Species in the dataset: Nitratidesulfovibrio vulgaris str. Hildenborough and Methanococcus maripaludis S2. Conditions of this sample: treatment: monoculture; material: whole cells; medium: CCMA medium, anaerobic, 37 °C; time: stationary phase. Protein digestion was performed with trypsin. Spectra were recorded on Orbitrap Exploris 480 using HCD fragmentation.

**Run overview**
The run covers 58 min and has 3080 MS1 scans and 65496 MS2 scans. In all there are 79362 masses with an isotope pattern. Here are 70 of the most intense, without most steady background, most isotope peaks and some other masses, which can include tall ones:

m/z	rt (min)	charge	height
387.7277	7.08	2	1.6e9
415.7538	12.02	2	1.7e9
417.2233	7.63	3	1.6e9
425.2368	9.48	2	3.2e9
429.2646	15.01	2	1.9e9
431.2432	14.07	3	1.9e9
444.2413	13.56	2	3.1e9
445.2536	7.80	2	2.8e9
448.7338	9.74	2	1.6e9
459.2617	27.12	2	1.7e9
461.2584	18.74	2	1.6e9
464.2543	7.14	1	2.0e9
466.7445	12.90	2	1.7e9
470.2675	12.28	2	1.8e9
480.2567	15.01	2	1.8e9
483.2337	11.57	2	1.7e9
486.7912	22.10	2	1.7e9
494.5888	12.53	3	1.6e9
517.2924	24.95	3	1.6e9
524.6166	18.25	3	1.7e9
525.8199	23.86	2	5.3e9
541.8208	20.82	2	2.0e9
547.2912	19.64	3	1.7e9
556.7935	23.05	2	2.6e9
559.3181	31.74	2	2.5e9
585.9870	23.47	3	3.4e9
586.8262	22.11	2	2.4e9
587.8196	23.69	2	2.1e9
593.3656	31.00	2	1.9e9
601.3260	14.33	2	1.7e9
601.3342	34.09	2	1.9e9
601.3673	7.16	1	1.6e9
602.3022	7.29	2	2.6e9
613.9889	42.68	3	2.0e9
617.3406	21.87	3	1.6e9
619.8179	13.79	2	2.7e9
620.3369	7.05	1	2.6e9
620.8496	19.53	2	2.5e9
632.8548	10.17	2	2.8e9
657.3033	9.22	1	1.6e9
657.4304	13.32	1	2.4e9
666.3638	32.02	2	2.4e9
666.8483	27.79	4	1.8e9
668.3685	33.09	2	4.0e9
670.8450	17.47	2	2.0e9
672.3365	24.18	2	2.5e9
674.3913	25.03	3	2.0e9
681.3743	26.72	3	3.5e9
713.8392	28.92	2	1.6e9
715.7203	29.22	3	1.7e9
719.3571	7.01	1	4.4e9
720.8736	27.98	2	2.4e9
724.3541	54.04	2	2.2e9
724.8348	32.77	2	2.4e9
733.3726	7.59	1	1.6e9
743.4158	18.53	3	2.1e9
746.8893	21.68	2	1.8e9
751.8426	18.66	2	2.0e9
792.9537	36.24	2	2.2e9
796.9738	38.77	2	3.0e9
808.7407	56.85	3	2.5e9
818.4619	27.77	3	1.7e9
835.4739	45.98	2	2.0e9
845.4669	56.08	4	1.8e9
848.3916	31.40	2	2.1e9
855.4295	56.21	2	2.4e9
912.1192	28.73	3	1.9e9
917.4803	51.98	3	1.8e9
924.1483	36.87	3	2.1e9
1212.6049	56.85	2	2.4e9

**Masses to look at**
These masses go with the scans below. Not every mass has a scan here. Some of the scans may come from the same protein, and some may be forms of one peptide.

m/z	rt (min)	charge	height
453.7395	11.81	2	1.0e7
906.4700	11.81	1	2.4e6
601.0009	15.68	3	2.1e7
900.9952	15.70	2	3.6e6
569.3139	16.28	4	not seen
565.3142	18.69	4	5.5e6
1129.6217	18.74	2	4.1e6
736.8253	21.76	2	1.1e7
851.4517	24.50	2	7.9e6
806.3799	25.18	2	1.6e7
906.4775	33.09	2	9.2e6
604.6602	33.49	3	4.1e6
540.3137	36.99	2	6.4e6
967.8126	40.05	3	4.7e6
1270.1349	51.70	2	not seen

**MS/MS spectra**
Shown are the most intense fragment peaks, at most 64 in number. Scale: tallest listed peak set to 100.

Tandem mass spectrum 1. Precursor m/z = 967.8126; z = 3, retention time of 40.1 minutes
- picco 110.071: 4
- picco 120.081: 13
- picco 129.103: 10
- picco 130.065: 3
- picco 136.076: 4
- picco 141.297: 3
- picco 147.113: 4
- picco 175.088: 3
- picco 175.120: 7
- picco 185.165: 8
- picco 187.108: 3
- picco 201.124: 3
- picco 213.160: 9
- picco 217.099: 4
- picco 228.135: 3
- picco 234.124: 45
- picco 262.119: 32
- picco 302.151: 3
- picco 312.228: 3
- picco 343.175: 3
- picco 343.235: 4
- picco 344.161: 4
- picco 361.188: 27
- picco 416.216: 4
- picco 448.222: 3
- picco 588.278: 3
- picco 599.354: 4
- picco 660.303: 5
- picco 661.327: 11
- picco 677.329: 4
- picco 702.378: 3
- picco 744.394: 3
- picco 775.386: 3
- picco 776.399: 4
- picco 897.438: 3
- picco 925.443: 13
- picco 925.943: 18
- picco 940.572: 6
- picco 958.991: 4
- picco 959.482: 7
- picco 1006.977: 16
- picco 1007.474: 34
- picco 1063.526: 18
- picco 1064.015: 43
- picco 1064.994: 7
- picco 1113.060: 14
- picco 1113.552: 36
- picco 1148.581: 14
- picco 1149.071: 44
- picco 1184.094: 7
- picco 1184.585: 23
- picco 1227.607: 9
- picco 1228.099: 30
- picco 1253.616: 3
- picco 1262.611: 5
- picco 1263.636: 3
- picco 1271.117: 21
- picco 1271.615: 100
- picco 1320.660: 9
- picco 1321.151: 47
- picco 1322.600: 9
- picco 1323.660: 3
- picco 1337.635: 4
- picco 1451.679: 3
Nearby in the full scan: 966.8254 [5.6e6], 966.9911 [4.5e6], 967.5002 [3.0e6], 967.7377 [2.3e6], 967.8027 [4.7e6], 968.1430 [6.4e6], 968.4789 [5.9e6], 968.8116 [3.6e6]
Best match: NFVSSAAVIYGNEIDQQYAEELRER - firm, 99%
Protein: Uncharacterized protein (MMP0814, Q6LZ15)
Ions assigned:
a2	234.124
y16++ isotope	1007.474
b2	262.119
b3	361.188
y22++	1271.117
y15++ isotope	925.943
y17++	1063.526
y16++	1006.977
y19++	1148.581
y18++	1113.060
y15++	925.443
imm(F)	120.081
y10++	661.327
y23++	1320.660
y21++	1227.607
y20++	1184.094
y1	175.120
b7-NH3	660.303
y22-NH3++	1262.611
b7	677.329
imm(Y)	136.076
b8	776.399
b3-NH3	344.161
y6++	416.216
b4	448.222
b3-H2O	343.175
b6-H2O	588.278
y12++	775.386
y5	702.378

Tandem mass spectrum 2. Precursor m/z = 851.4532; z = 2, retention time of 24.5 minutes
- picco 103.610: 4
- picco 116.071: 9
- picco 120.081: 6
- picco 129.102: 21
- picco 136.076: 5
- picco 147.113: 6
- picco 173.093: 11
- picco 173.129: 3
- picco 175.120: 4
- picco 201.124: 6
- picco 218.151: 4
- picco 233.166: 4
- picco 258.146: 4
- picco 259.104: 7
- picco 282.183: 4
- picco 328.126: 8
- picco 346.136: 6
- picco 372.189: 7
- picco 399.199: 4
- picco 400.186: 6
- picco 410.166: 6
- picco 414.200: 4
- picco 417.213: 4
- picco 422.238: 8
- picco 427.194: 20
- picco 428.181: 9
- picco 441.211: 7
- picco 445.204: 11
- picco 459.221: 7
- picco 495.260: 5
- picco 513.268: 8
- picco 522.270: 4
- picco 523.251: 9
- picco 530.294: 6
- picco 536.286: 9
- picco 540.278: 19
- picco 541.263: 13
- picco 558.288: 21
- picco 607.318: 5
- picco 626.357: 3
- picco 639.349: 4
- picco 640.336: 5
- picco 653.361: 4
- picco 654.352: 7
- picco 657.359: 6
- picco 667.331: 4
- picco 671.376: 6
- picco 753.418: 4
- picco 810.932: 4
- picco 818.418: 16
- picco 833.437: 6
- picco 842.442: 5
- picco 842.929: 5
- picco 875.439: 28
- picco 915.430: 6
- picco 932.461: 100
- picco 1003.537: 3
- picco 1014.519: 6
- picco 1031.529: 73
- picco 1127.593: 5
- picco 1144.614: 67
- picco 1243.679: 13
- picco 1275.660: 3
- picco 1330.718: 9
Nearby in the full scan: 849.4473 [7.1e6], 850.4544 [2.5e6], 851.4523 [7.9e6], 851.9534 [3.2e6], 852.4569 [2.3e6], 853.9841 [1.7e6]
Best match: ISGNSVIVGGPNANGFAK - firm, 99%
Protein: Uncharacterized protein (MMP0814, Q6LZ15)
Ions assigned:
y10	932.461
y11	1031.529
y12	1144.614
y9	875.439
b6	558.288
y1-H2O	129.102
b6-H2O	540.278
y8	818.418
b6-NH3	541.263
y13	1243.679
y5	536.286
y14	1330.718
y4	422.238
int(SGN)	259.104
b7-NH3	654.352
b5	459.221
b5-H2O	441.211
b4	372.189
y10-NH3	915.430
y1	147.113
a6	530.294
b2	201.124
imm(F)	120.081
b7	671.376
int(SGNS)	346.136
y12-NH3	1127.593
prec-H2O++	842.442
prec-NH3++	842.929
y6	607.318
b7-H2O	653.361
y2	218.151
b8-NH3	753.418
b3	258.146
a2	173.129

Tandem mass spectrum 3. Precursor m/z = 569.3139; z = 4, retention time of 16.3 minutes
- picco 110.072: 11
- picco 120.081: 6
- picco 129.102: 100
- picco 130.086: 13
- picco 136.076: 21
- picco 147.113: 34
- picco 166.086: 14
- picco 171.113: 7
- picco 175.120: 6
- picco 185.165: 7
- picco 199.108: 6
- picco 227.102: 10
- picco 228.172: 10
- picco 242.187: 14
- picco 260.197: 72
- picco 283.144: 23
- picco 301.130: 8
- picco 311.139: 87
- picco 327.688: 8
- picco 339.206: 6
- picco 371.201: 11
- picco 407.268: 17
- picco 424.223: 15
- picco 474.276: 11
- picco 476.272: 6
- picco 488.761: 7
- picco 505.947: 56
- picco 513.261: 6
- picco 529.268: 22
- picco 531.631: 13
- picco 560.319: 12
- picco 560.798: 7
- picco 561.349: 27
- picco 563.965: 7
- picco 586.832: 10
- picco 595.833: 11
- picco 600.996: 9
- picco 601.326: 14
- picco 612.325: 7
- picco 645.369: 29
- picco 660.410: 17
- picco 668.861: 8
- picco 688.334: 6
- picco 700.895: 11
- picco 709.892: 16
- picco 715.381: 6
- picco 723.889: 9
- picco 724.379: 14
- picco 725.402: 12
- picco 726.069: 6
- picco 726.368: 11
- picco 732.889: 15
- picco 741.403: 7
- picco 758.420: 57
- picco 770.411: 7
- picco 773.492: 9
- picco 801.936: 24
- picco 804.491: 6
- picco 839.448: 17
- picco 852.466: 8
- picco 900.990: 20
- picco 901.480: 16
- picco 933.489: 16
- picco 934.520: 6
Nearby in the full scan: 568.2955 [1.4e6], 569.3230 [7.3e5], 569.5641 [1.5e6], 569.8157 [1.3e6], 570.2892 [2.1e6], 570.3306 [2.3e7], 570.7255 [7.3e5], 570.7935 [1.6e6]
Best match: VKVM[+15.9949]PTSPEVEKESLKESLK - firm, 99%
Protein: Elongation factor 1-beta (ef1b, Q6LXF0)
Ions assigned:
y1-H2O	129.102
y2	260.197
y13++	758.420
y13+++	505.947
y1	147.113
y11++	645.369
y14++	801.936
y16++	900.990
y12++	709.892
y16+++ isotope	601.326
y2-H2O	242.187
y1-NH3	130.086
b4	474.276
y10++	595.833
b7-H2O++	371.201
int(PE)	227.102
b2	228.172
y10-H2O++	586.832
y16+++	600.996
y15++	852.466
b6-H2O++	327.688
int(PT-CO)	171.113
b7-H2O	741.403
y4	476.272
y7	804.491
int(PT)	199.108

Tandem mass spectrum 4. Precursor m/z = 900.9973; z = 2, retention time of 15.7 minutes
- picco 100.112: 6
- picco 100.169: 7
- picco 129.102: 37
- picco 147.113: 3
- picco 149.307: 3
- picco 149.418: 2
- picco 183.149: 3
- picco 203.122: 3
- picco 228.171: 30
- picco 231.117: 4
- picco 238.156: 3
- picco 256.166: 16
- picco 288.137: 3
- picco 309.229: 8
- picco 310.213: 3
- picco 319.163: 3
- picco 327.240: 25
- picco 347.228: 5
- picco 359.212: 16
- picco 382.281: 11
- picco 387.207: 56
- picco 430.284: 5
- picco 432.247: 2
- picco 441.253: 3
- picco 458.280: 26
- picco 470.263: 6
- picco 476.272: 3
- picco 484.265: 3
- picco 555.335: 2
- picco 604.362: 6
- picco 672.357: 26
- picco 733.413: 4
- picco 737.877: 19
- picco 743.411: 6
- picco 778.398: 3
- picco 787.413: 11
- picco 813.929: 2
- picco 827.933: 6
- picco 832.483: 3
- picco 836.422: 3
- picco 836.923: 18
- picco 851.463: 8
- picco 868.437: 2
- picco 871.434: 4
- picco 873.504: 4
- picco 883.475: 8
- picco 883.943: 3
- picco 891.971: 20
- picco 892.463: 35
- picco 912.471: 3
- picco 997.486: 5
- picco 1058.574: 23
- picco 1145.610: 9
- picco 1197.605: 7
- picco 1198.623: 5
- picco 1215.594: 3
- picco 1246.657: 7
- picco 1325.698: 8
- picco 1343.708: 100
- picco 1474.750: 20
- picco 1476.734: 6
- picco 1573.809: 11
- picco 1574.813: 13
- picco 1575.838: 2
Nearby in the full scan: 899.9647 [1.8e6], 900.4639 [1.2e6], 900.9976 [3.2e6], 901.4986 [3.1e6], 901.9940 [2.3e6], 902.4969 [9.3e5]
Compared with scan 3, the neutral mass is about 473.25 Da lighter. Shared peaks include scan 3's b2, y1 and y4.
Best match: VKVMPTSPEVEKESLK - firm, 99%
Protein: Elongation factor 1-beta (ef1b, Q6LXF0)
Ions assigned:
y12	1343.708
y1-H2O	129.102
b2	228.171
b4	458.280
y12++	672.357
b3	327.240
y9	1058.574
y13	1474.750
y13++	737.877
int(KVM)	359.212
y14 isotope	1574.813
y14	1573.809
y14++	787.413
y10	1145.610
y15++	851.463
b3-H2O	309.229
y11	1246.657
b11	1197.605
y5	604.362
b15++	827.933
b7	743.411
y3	347.228
a4	430.284
y6	733.413
int(VM)	231.117
y14-H2O++	778.398
y4	476.272
int(VM-CO)	203.122
b4-NH3	441.253
y1	147.113
y7	832.483
b3-NH3	310.213
b5	555.335

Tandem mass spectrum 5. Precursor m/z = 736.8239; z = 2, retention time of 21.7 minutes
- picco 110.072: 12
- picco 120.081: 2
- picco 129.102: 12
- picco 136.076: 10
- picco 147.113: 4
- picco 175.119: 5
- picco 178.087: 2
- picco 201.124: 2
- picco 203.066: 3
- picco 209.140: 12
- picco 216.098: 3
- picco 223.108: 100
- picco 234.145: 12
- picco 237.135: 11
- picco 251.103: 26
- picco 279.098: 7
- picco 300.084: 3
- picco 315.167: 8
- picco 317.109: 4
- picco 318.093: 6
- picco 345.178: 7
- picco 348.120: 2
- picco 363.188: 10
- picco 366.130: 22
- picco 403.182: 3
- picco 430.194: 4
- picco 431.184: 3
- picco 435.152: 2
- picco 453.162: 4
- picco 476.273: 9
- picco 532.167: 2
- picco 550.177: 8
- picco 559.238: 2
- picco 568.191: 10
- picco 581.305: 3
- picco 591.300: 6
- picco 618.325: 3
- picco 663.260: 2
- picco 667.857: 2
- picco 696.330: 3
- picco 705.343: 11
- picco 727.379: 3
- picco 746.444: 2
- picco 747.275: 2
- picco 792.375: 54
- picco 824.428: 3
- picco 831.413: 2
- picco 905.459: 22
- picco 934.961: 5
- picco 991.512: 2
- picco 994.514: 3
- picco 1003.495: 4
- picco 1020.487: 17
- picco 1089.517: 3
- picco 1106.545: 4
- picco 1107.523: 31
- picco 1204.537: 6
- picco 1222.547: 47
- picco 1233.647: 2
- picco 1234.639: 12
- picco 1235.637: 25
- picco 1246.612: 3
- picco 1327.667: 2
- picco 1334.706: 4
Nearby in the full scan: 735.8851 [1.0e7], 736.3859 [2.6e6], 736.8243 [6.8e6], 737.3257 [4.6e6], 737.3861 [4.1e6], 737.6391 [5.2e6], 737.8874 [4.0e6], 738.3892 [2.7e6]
Best match: SYDSDISNDIESK - firm, 99%
Protein: Uncharacterized protein (MMP0814, Q6LZ15)
Ions assigned:
a2	223.108
y7	792.375
y11	1222.547
y10	1107.523
b2	251.103
y8	905.459
b3	366.130
y9	1020.487
y1-H2O	129.102
y2	234.145
y6	705.343
b5	568.191
imm(Y)	136.076
y3	363.188
y4	476.273
int(ISN)	315.167
b5-H2O	550.177
int(YD)	279.098
y3-H2O	345.178
int(DSD)	318.093
y5	591.300
y11-H2O	1204.537
y1	147.113
int(DISN)	430.194
int(SND)	317.109
b4	453.162
int(DS)	203.066
int(DSD-H2O)	300.084
y10-H2O	1089.517
int(SDIS)	403.182
int(IS)	201.124
b4-H2O	435.152
b6-H2O	663.260
b3-H2O	348.120
Likely interfering peptide: KGVAVTSANIHGTHFVEGFGIKDYKDR [z=4] - y1 175.119, y4 581.305, y5 696.330, y6 824.428, y11 1327.667

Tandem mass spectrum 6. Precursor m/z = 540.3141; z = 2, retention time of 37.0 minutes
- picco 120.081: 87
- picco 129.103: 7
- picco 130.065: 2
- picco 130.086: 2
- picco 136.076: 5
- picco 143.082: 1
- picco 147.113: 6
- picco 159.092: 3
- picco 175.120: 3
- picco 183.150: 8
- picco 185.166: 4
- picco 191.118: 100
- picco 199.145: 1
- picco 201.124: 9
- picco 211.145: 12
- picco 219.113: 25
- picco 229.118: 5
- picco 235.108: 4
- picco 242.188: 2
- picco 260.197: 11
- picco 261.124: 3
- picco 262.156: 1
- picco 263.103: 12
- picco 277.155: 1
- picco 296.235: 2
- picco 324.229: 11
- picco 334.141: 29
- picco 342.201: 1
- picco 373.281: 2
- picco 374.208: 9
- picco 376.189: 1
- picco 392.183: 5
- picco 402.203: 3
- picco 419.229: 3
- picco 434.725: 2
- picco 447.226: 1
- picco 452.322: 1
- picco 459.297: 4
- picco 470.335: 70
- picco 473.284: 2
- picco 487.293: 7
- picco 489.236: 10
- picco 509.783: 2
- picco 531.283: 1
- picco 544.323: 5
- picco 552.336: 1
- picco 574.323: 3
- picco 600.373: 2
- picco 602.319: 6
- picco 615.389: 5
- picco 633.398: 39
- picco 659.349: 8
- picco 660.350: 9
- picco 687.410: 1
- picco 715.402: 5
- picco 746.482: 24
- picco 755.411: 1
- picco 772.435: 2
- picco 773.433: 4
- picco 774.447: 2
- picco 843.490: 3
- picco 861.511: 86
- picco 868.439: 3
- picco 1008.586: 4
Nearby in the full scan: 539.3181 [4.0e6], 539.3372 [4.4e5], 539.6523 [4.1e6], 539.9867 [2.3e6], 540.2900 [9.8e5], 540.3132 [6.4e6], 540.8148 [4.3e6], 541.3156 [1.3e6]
Best match: AFDIYPLIK - firm, 99%
Protein: Uncharacterized protein (MMP0814, Q6LZ15)
Ions assigned:
a2	191.118
imm(F)	120.081
y7	861.511
y4	470.335
y5	633.398
b3	334.141
b2	219.113
y6	746.482
int(PL)	211.145
int(FD)	263.103
int(PLI)	324.229
y2	260.197
int(DIYP)	489.236
int(DI-CO)	201.124
int(IYP)	374.208
int(PL-CO)	183.150
y1-H2O	129.103
int(IYPL)	487.293
y1	147.113
int(DI)	229.118
int(DIY)	392.183
imm(Y)	136.076
int(FD-CO)	235.108
y8	1008.586
int(YP)	261.124
a4	419.229
y1-NH3	130.086
y3	373.281
y2-H2O	242.188
int(FDI)	376.189
int(IY)	277.155
y4-H2O	452.322
b4	447.226
Likely interfering peptide: IVKVFWALDANLAR [z=3] - y1 175.120, y4 473.284, y5 544.323, y6 659.349, y7 772.435

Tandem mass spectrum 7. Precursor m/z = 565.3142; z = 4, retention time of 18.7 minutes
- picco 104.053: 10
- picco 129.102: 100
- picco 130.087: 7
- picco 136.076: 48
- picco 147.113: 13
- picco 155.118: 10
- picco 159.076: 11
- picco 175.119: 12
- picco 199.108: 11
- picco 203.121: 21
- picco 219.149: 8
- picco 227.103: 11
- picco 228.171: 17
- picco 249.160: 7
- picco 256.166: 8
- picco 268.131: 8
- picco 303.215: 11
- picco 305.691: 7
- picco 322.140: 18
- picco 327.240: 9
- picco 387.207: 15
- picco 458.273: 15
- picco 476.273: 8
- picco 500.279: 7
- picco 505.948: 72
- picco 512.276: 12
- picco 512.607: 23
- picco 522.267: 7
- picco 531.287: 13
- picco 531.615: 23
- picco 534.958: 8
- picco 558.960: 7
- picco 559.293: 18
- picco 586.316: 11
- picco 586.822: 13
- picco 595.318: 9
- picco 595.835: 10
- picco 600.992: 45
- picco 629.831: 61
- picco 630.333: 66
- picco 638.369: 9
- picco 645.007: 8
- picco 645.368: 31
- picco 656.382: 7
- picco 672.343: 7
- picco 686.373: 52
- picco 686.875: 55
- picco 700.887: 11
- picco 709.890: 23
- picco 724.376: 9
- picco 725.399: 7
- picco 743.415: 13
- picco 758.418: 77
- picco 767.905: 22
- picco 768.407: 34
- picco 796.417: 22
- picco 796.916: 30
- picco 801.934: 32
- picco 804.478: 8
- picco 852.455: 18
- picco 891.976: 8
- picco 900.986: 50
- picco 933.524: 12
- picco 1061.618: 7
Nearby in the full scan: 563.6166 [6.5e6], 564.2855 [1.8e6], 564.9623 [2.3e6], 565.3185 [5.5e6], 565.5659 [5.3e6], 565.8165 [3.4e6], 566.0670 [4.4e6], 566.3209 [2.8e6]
Relative to scan 3, this peptide measures about 16.00 Da lighter. Recurring here: that scan's y11++, y12++, y13++, y13+++, y14++, y15++, y16++ and y16+++.
Best match: VKVMPTSPEVEKESLKESLK - firm, 99%
Protein: Elongation factor 1-beta (ef1b, Q6LXF0)
Ions assigned:
y1-H2O	129.102
y13++	758.418
y13+++	505.948
y16++	900.986
y16+++	600.992
y14++	801.934
y11++	645.368
y12++	709.890
y15++	852.455
b2	228.171
b7	743.415
y1	147.113
y8	933.524
y12-H2O++	700.887
int(PT)	199.108
int(PE)	227.103
b3-H2O++	155.118
y10++	595.835
imm(M)	104.053
b6-H2O	638.369
b3	327.240
y7	804.478
y14+++	534.958
y4	476.273
b7-H2O	725.399
b6	656.382
y1-NH3	130.087
y9	1061.618

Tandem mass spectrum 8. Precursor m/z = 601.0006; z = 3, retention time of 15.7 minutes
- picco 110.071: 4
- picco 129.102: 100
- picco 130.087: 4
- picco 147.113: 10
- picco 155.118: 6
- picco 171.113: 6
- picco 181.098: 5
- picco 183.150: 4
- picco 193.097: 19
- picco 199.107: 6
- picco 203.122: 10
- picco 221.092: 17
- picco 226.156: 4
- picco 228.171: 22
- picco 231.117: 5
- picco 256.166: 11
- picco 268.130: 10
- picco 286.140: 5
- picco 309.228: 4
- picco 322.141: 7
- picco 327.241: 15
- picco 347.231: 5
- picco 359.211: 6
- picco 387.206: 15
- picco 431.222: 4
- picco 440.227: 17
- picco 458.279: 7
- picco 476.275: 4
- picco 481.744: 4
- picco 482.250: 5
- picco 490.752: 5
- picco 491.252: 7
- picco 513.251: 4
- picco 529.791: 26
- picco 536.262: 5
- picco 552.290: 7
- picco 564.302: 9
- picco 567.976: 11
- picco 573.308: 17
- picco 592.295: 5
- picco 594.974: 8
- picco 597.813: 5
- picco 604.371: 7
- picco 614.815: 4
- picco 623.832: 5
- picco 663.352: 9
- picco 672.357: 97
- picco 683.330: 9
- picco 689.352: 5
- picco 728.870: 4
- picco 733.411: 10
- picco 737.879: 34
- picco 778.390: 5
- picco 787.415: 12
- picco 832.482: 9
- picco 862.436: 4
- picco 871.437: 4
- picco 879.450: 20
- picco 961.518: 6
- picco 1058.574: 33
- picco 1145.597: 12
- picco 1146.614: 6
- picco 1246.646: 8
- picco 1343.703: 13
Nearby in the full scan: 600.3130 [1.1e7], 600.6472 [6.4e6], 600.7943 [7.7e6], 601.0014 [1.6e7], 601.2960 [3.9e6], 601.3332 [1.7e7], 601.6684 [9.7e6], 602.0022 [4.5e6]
The same neutral mass as scan 4, in a different charge state and at about the same time. Shared peaks include that scan's y7, y9, y10, y11, y12, y12++, y13++ and y14++.
Best match: VKVMPTSPEVEKESLK - firm, 99%
Protein: Elongation factor 1-beta (ef1b, Q6LXF0)
Ions assigned:
y1-H2O	129.102
y12++	672.357
y13++	737.879
y9	1058.574
y9++	529.791
b2	228.171
y10++	573.308
b3	327.241
y12	1343.703
y14++	787.415
y10	1145.597
y15+++	567.976
int(VM-CO)	203.122
y1	147.113
int(PTS-H2O)	268.130
y6	733.411
y7	832.482
b12++	663.352
y10-H2O++	564.302
y11	1246.646
b4	458.279
y5	604.371
int(PT)	199.107
y8	961.518
b3-H2O++	155.118
int(KVM)	359.211
int(PT-CO)	171.113
y11++	623.832
int(VM)	231.117
int(PT-H2O)	181.098
int(PTS)	286.140
y3	347.231
y11-H2O++	614.815
b3-H2O	309.228
y4	476.275
y13-H2O++	728.870
y1-NH3	130.087

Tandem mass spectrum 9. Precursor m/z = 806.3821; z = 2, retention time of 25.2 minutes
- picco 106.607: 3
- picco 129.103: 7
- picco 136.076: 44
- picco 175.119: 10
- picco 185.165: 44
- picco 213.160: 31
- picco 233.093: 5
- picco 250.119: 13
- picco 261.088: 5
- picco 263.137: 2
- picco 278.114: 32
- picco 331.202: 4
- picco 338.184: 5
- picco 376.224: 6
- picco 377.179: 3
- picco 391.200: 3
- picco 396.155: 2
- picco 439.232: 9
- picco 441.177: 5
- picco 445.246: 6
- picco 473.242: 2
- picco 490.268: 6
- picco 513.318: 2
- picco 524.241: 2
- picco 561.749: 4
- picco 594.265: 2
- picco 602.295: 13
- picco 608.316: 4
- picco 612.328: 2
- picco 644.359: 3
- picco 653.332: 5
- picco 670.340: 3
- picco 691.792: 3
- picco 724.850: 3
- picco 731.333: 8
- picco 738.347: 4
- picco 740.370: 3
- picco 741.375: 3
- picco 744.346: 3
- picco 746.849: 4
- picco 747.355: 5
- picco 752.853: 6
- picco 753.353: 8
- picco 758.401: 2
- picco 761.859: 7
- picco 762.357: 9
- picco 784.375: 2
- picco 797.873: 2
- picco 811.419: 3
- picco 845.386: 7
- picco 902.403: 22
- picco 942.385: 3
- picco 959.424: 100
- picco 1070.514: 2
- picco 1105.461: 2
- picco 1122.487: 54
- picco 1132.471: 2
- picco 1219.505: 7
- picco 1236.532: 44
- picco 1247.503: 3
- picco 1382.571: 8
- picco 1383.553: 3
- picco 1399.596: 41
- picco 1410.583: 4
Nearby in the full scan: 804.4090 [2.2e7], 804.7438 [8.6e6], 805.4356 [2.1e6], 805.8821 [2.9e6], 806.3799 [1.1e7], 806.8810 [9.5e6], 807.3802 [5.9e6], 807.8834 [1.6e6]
Best match: LVYNYGGNEYTYR - firm, 99%
Protein: Uncharacterized protein (MMP0814, Q6LZ15)
Ions assigned:
y8	959.424
y9	1122.487
a2	185.165
imm(Y)	136.076
y10	1236.532
y11	1399.596
int(YN)	278.114
b2	213.160
y7	902.403
y4	602.295
int(YN-CO)	250.119
y1	175.119
y3	439.232
y5	731.333
y11-NH3	1382.571
y6	845.386
y10-NH3	1219.505
b3	376.224
b4	490.268
y2	338.184
int(YNY)	441.177
b5	653.332
y9++	561.749
y11-NH3++	691.792
prec-NH3++	797.873
b4-NH3	473.242
y9-NH3	1105.461

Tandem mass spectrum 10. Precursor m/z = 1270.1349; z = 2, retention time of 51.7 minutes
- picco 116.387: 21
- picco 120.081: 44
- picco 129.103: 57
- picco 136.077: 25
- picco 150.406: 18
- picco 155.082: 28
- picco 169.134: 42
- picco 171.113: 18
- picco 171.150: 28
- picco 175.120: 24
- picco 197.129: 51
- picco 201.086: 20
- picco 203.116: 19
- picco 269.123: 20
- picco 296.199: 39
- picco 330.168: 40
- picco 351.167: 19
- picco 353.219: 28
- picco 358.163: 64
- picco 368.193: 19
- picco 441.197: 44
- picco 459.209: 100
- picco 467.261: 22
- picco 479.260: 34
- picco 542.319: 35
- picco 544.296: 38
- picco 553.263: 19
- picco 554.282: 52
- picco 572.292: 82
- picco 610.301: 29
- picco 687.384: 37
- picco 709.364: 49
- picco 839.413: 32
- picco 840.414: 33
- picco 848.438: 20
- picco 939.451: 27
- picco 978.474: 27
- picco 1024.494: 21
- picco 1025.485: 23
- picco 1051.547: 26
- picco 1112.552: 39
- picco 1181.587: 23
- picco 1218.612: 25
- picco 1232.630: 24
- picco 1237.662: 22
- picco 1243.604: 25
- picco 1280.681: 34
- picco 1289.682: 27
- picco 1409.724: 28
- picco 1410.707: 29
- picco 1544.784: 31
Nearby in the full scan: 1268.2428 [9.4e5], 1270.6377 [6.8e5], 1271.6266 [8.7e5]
Best match: TLDELPNGPIMVEWTENGPVVVE picked at isotope +1 - fair, 80% / TLDELPNGPIMVEWTEN[+0.9840]GPVVVE - speculative, 5%
Deamidation and a 13C precursor both add about 1 Da.
Protein: Uncharacterized protein (MMP0814, Q6LZ15)
Ions assigned under the best match:
b4	459.209
b5	572.292
int(LDE)	358.163
b5-H2O	554.282
b2-H2O	197.129
b4-H2O	441.197
b3	330.168
int(PVV)	296.199
a5	544.296
y5	542.319
int(PNGPI)	479.260
b12	1280.681
b8	840.414
int(PNGPIM)	610.301
int(GPVV)	353.219
b13	1409.724
b11	1181.587
int(PNG)	269.123
int(NGPV)	368.193

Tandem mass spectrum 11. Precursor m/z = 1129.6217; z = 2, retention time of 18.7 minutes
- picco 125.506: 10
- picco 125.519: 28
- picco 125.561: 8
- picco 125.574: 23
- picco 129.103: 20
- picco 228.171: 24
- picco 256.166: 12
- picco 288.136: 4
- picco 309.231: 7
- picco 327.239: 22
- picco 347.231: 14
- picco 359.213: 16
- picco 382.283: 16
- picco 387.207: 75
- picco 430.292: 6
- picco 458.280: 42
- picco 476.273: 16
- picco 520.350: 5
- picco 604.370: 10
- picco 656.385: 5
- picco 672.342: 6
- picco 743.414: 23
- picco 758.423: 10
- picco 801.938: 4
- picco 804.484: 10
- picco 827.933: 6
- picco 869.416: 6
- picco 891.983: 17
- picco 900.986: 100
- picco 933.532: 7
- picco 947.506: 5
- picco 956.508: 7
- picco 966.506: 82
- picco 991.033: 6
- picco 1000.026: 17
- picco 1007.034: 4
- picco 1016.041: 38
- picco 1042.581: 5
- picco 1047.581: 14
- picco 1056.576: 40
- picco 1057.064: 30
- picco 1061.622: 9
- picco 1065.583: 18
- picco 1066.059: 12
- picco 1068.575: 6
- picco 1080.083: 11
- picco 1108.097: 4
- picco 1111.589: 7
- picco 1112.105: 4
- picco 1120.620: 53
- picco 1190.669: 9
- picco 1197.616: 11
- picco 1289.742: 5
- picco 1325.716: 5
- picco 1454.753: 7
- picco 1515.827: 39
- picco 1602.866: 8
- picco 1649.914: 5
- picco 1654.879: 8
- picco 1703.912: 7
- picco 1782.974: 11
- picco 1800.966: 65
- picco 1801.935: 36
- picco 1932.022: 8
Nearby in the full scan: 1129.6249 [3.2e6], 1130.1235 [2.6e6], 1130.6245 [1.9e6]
The same neutral mass as scan 7, at another charge and at about the same time. Shared peaks include that scan's b7, y4, y7, y8, y9, y13++, y14++ and y16++.
Best match: VKVMPTSPEVEKESLKESLK - firm, 99%
Protein: Elongation factor 1-beta (ef1b, Q6LXF0)
Ions assigned:
y16++	900.986
y17++	966.506
y16	1800.966
prec-H2O++	1120.620
b4	458.280
b19++	1056.576
y13	1515.827
y18++	1016.041
b2	228.171
b7	743.414
b3	327.239
y1-H2O	129.103
b16++	891.983
b18++	1000.026
y4	476.273
int(KVM)	359.213
b19-H2O++	1047.581
y3	347.231
y19++	1080.083
b11	1197.616
b16	1782.974
y13++	758.423
y5	604.370
y7	804.484
y9	1061.622
y10	1190.669
y14	1602.866
b15	1654.879
y17	1932.022
b13	1454.753
y8	933.532
y15	1703.912
b17++	956.508
b3-H2O	309.231
b15++	827.933
b10	1068.575
b18-H2O++	991.033
y11	1289.742
b17-H2O++	947.506
b12	1325.716
b6	656.385
y14++	801.938
y18-H2O++	1007.034

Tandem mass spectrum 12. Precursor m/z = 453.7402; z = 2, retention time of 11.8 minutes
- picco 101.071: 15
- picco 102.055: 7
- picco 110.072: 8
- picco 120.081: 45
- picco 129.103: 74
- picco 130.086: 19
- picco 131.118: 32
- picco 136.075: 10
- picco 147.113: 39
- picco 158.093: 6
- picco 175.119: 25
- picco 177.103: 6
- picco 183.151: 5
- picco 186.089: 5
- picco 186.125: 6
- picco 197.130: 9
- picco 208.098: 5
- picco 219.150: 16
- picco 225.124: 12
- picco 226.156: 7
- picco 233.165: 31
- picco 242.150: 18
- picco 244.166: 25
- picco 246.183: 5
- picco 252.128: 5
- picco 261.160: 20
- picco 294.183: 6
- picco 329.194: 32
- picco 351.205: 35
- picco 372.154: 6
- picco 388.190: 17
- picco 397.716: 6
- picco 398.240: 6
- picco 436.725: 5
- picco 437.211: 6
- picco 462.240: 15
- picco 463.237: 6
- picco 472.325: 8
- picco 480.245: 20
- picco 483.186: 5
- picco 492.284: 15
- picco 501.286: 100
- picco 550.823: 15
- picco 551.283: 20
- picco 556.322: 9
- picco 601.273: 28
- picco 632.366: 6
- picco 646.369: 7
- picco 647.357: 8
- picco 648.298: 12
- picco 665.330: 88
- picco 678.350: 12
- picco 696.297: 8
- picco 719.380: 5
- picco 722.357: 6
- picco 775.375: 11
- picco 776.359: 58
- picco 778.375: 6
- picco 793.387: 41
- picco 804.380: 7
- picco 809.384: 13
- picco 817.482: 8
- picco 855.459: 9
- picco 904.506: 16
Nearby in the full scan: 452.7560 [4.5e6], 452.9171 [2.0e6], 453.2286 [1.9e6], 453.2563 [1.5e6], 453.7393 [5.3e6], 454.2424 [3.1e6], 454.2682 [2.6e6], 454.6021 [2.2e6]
Best match: IQNAEGFK - firm, 99%
Protein: Uncharacterized protein (MMP0814, Q6LZ15)
Ions assigned:
y6	665.330
y1-H2O	129.103
y7-NH3	776.359
imm(F)	120.081
y7	793.387
y1	147.113
y3	351.205
y4	480.245
y5	551.283
y1-NH3	130.086
b2	242.150
y7-H2O++	388.190
imm(Q)	101.071
y4-H2O	462.240
y6-NH3	648.298
b2-NH3	225.124
y7-H2O	775.375
imm(E)	102.055
y2	294.183
int(NA-CO)	158.093
int(NAEG)	372.154
int(NA)	186.089

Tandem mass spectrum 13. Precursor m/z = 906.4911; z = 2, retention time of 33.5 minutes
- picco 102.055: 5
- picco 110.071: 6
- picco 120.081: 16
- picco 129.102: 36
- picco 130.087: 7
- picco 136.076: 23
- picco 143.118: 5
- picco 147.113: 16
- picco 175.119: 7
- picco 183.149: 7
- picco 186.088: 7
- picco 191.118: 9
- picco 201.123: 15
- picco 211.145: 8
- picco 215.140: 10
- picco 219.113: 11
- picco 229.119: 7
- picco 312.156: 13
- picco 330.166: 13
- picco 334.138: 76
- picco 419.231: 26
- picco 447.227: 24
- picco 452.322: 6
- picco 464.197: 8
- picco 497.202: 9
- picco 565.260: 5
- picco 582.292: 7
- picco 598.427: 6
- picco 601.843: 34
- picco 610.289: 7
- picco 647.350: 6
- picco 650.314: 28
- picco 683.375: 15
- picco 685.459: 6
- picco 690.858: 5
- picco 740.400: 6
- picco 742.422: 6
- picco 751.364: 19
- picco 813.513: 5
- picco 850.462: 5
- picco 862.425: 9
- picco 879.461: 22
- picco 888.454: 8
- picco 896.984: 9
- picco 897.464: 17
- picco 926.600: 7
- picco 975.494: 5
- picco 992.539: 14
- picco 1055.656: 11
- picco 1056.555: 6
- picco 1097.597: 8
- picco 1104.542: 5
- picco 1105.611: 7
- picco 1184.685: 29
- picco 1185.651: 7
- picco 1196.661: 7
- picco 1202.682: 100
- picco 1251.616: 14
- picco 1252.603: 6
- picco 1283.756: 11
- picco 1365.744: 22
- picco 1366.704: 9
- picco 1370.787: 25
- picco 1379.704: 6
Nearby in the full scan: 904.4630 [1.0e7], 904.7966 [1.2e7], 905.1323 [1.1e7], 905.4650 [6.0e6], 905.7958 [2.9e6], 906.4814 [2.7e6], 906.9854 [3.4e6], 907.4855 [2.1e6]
Compared with scan 6, this peptide measures about 732.35 Da heavier. Recurring here: scan 6's b2, b3, b4 and y1. Moved by the same mass: scan 6's y2 to 992.539 (y8 here), y4 to 1202.682 (y10 here), y5 to 1365.744 (y11 here).
Best match: AFDIYPLIKTPENYK - firm, 99%
Protein: Uncharacterized protein (MMP0814, Q6LZ15)
Ions assigned:
y10	1202.682
b3	334.138
y1-H2O	129.102
y10++	601.843
y5	650.314
a4	419.231
b4	447.227
imm(Y)	136.076
y11	1365.744
y7	879.461
y6	751.364
y1	147.113
imm(F)	120.081
y11++	683.375
int(DI-CO)	201.123
y8	992.539
b2	219.113
a2	191.118
y7-NH3	862.425
int(PL)	211.145
int(DI)	229.119
y10-NH3	1185.651
b5	610.289
a5	582.292
y1-NH3	130.087
int(PL-CO)	183.149
int(PLIK)	452.322
imm(E)	102.055

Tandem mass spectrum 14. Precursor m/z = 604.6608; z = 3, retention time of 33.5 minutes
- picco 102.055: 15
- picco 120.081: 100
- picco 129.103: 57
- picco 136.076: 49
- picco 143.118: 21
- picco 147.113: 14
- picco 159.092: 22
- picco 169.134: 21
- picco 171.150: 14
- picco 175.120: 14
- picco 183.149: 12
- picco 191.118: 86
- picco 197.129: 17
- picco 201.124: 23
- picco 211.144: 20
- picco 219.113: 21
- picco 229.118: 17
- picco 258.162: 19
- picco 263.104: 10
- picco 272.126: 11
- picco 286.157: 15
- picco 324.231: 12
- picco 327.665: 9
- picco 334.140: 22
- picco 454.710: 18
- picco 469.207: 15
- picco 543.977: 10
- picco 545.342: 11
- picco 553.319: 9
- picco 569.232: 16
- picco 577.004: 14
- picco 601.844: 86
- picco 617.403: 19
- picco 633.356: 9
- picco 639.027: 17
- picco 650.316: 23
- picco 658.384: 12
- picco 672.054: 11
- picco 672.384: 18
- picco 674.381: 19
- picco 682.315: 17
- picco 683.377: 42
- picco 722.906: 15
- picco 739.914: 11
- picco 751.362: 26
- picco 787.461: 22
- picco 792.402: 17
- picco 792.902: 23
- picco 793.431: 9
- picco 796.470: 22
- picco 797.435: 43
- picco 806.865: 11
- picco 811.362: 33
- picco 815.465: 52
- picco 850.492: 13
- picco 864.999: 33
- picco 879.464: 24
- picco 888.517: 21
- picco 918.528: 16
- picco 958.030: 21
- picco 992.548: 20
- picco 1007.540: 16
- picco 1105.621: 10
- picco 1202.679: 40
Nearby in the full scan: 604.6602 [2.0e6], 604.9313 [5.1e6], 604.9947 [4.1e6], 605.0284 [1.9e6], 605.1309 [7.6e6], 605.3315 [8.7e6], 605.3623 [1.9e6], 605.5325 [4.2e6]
The same neutral mass as scan 13, in a different charge state and at about the same time. The peaks in common include that scan's y1, y5, y6, y7, y8, y10, y10++ and y11++.
Best match: AFDIYPLIKTPENYK - firm, 99%
Protein: Uncharacterized protein (MMP0814, Q6LZ15)
Ions assigned:
imm(F)	120.081
y10++	601.844
a2	191.118
y1-H2O	129.103
imm(Y)	136.076
y13++	797.435
y11++	683.377
y10	1202.679
y6	751.362
y7	879.464
int(DI-CO)	201.124
y5	650.316
b3	334.140
b2	219.113
y8	992.548
int(PL)	211.144
int(DI)	229.118
imm(E)	102.055
y1	147.113
int(PLI)	324.231
int(PL-CO)	183.149
y12++	739.914
y9	1105.621
int(FD)	263.104
y9++	553.319
Likely interfering peptide: SQSHEIEPVVWVGKEGIEKTIEEIKR [z=5] - y1 175.120, y4 545.342, b5 569.232, y5 674.381, b6 682.315, b7 811.362, y7 888.517

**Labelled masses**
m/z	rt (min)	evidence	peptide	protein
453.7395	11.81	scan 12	IQNAEGFK	Uncharacterized protein (Q6LZ15)
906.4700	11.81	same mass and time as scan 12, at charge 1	IQNAEGFK	Uncharacterized protein (Q6LZ15)
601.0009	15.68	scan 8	VKVMPTSPEVEKESLK	ef1b
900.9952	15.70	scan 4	VKVMPTSPEVEKESLK	ef1b
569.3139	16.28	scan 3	VKVM[+15.9949]PTSPEVEKESLKESLK	ef1b
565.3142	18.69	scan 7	VKVMPTSPEVEKESLKESLK	ef1b
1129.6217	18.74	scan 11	VKVMPTSPEVEKESLKESLK	ef1b
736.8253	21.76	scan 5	SYDSDISNDIESK	Uncharacterized protein (Q6LZ15)
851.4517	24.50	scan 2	ISGNSVIVGGPNANGFAK	Uncharacterized protein (Q6LZ15)
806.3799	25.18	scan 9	LVYNYGGNEYTYR	Uncharacterized protein (Q6LZ15)
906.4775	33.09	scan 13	AFDIYPLIKTPENYK	Uncharacterized protein (Q6LZ15)
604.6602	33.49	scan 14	AFDIYPLIKTPENYK	Uncharacterized protein (Q6LZ15)
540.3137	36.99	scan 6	AFDIYPLIK	Uncharacterized protein (Q6LZ15)
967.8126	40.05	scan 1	NFVSSAAVIYGNEIDQQYAEELRER	Uncharacterized protein (Q6LZ15)
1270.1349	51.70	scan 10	TLDELPNGPIMVEWTENGPVVVE picked at isotope +1 (uncertain)	Uncharacterized protein (Q6LZ15)

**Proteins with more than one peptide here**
- Scans 1, 2, 5, 6, 9, 10, 12, 13 and 14: 8 peptides of Uncharacterized protein (MMP0814, Q6LZ15). These scans cover residues 155-167, 199-213, 264-276, 280-330 and 390-412 of its 412 residues.
- Scans 3, 4, 7, 8 and 11: 2 peptides of Elongation factor 1-beta (ef1b, Q6LXF0). These scans cover residues 8-27 of its 89 residues.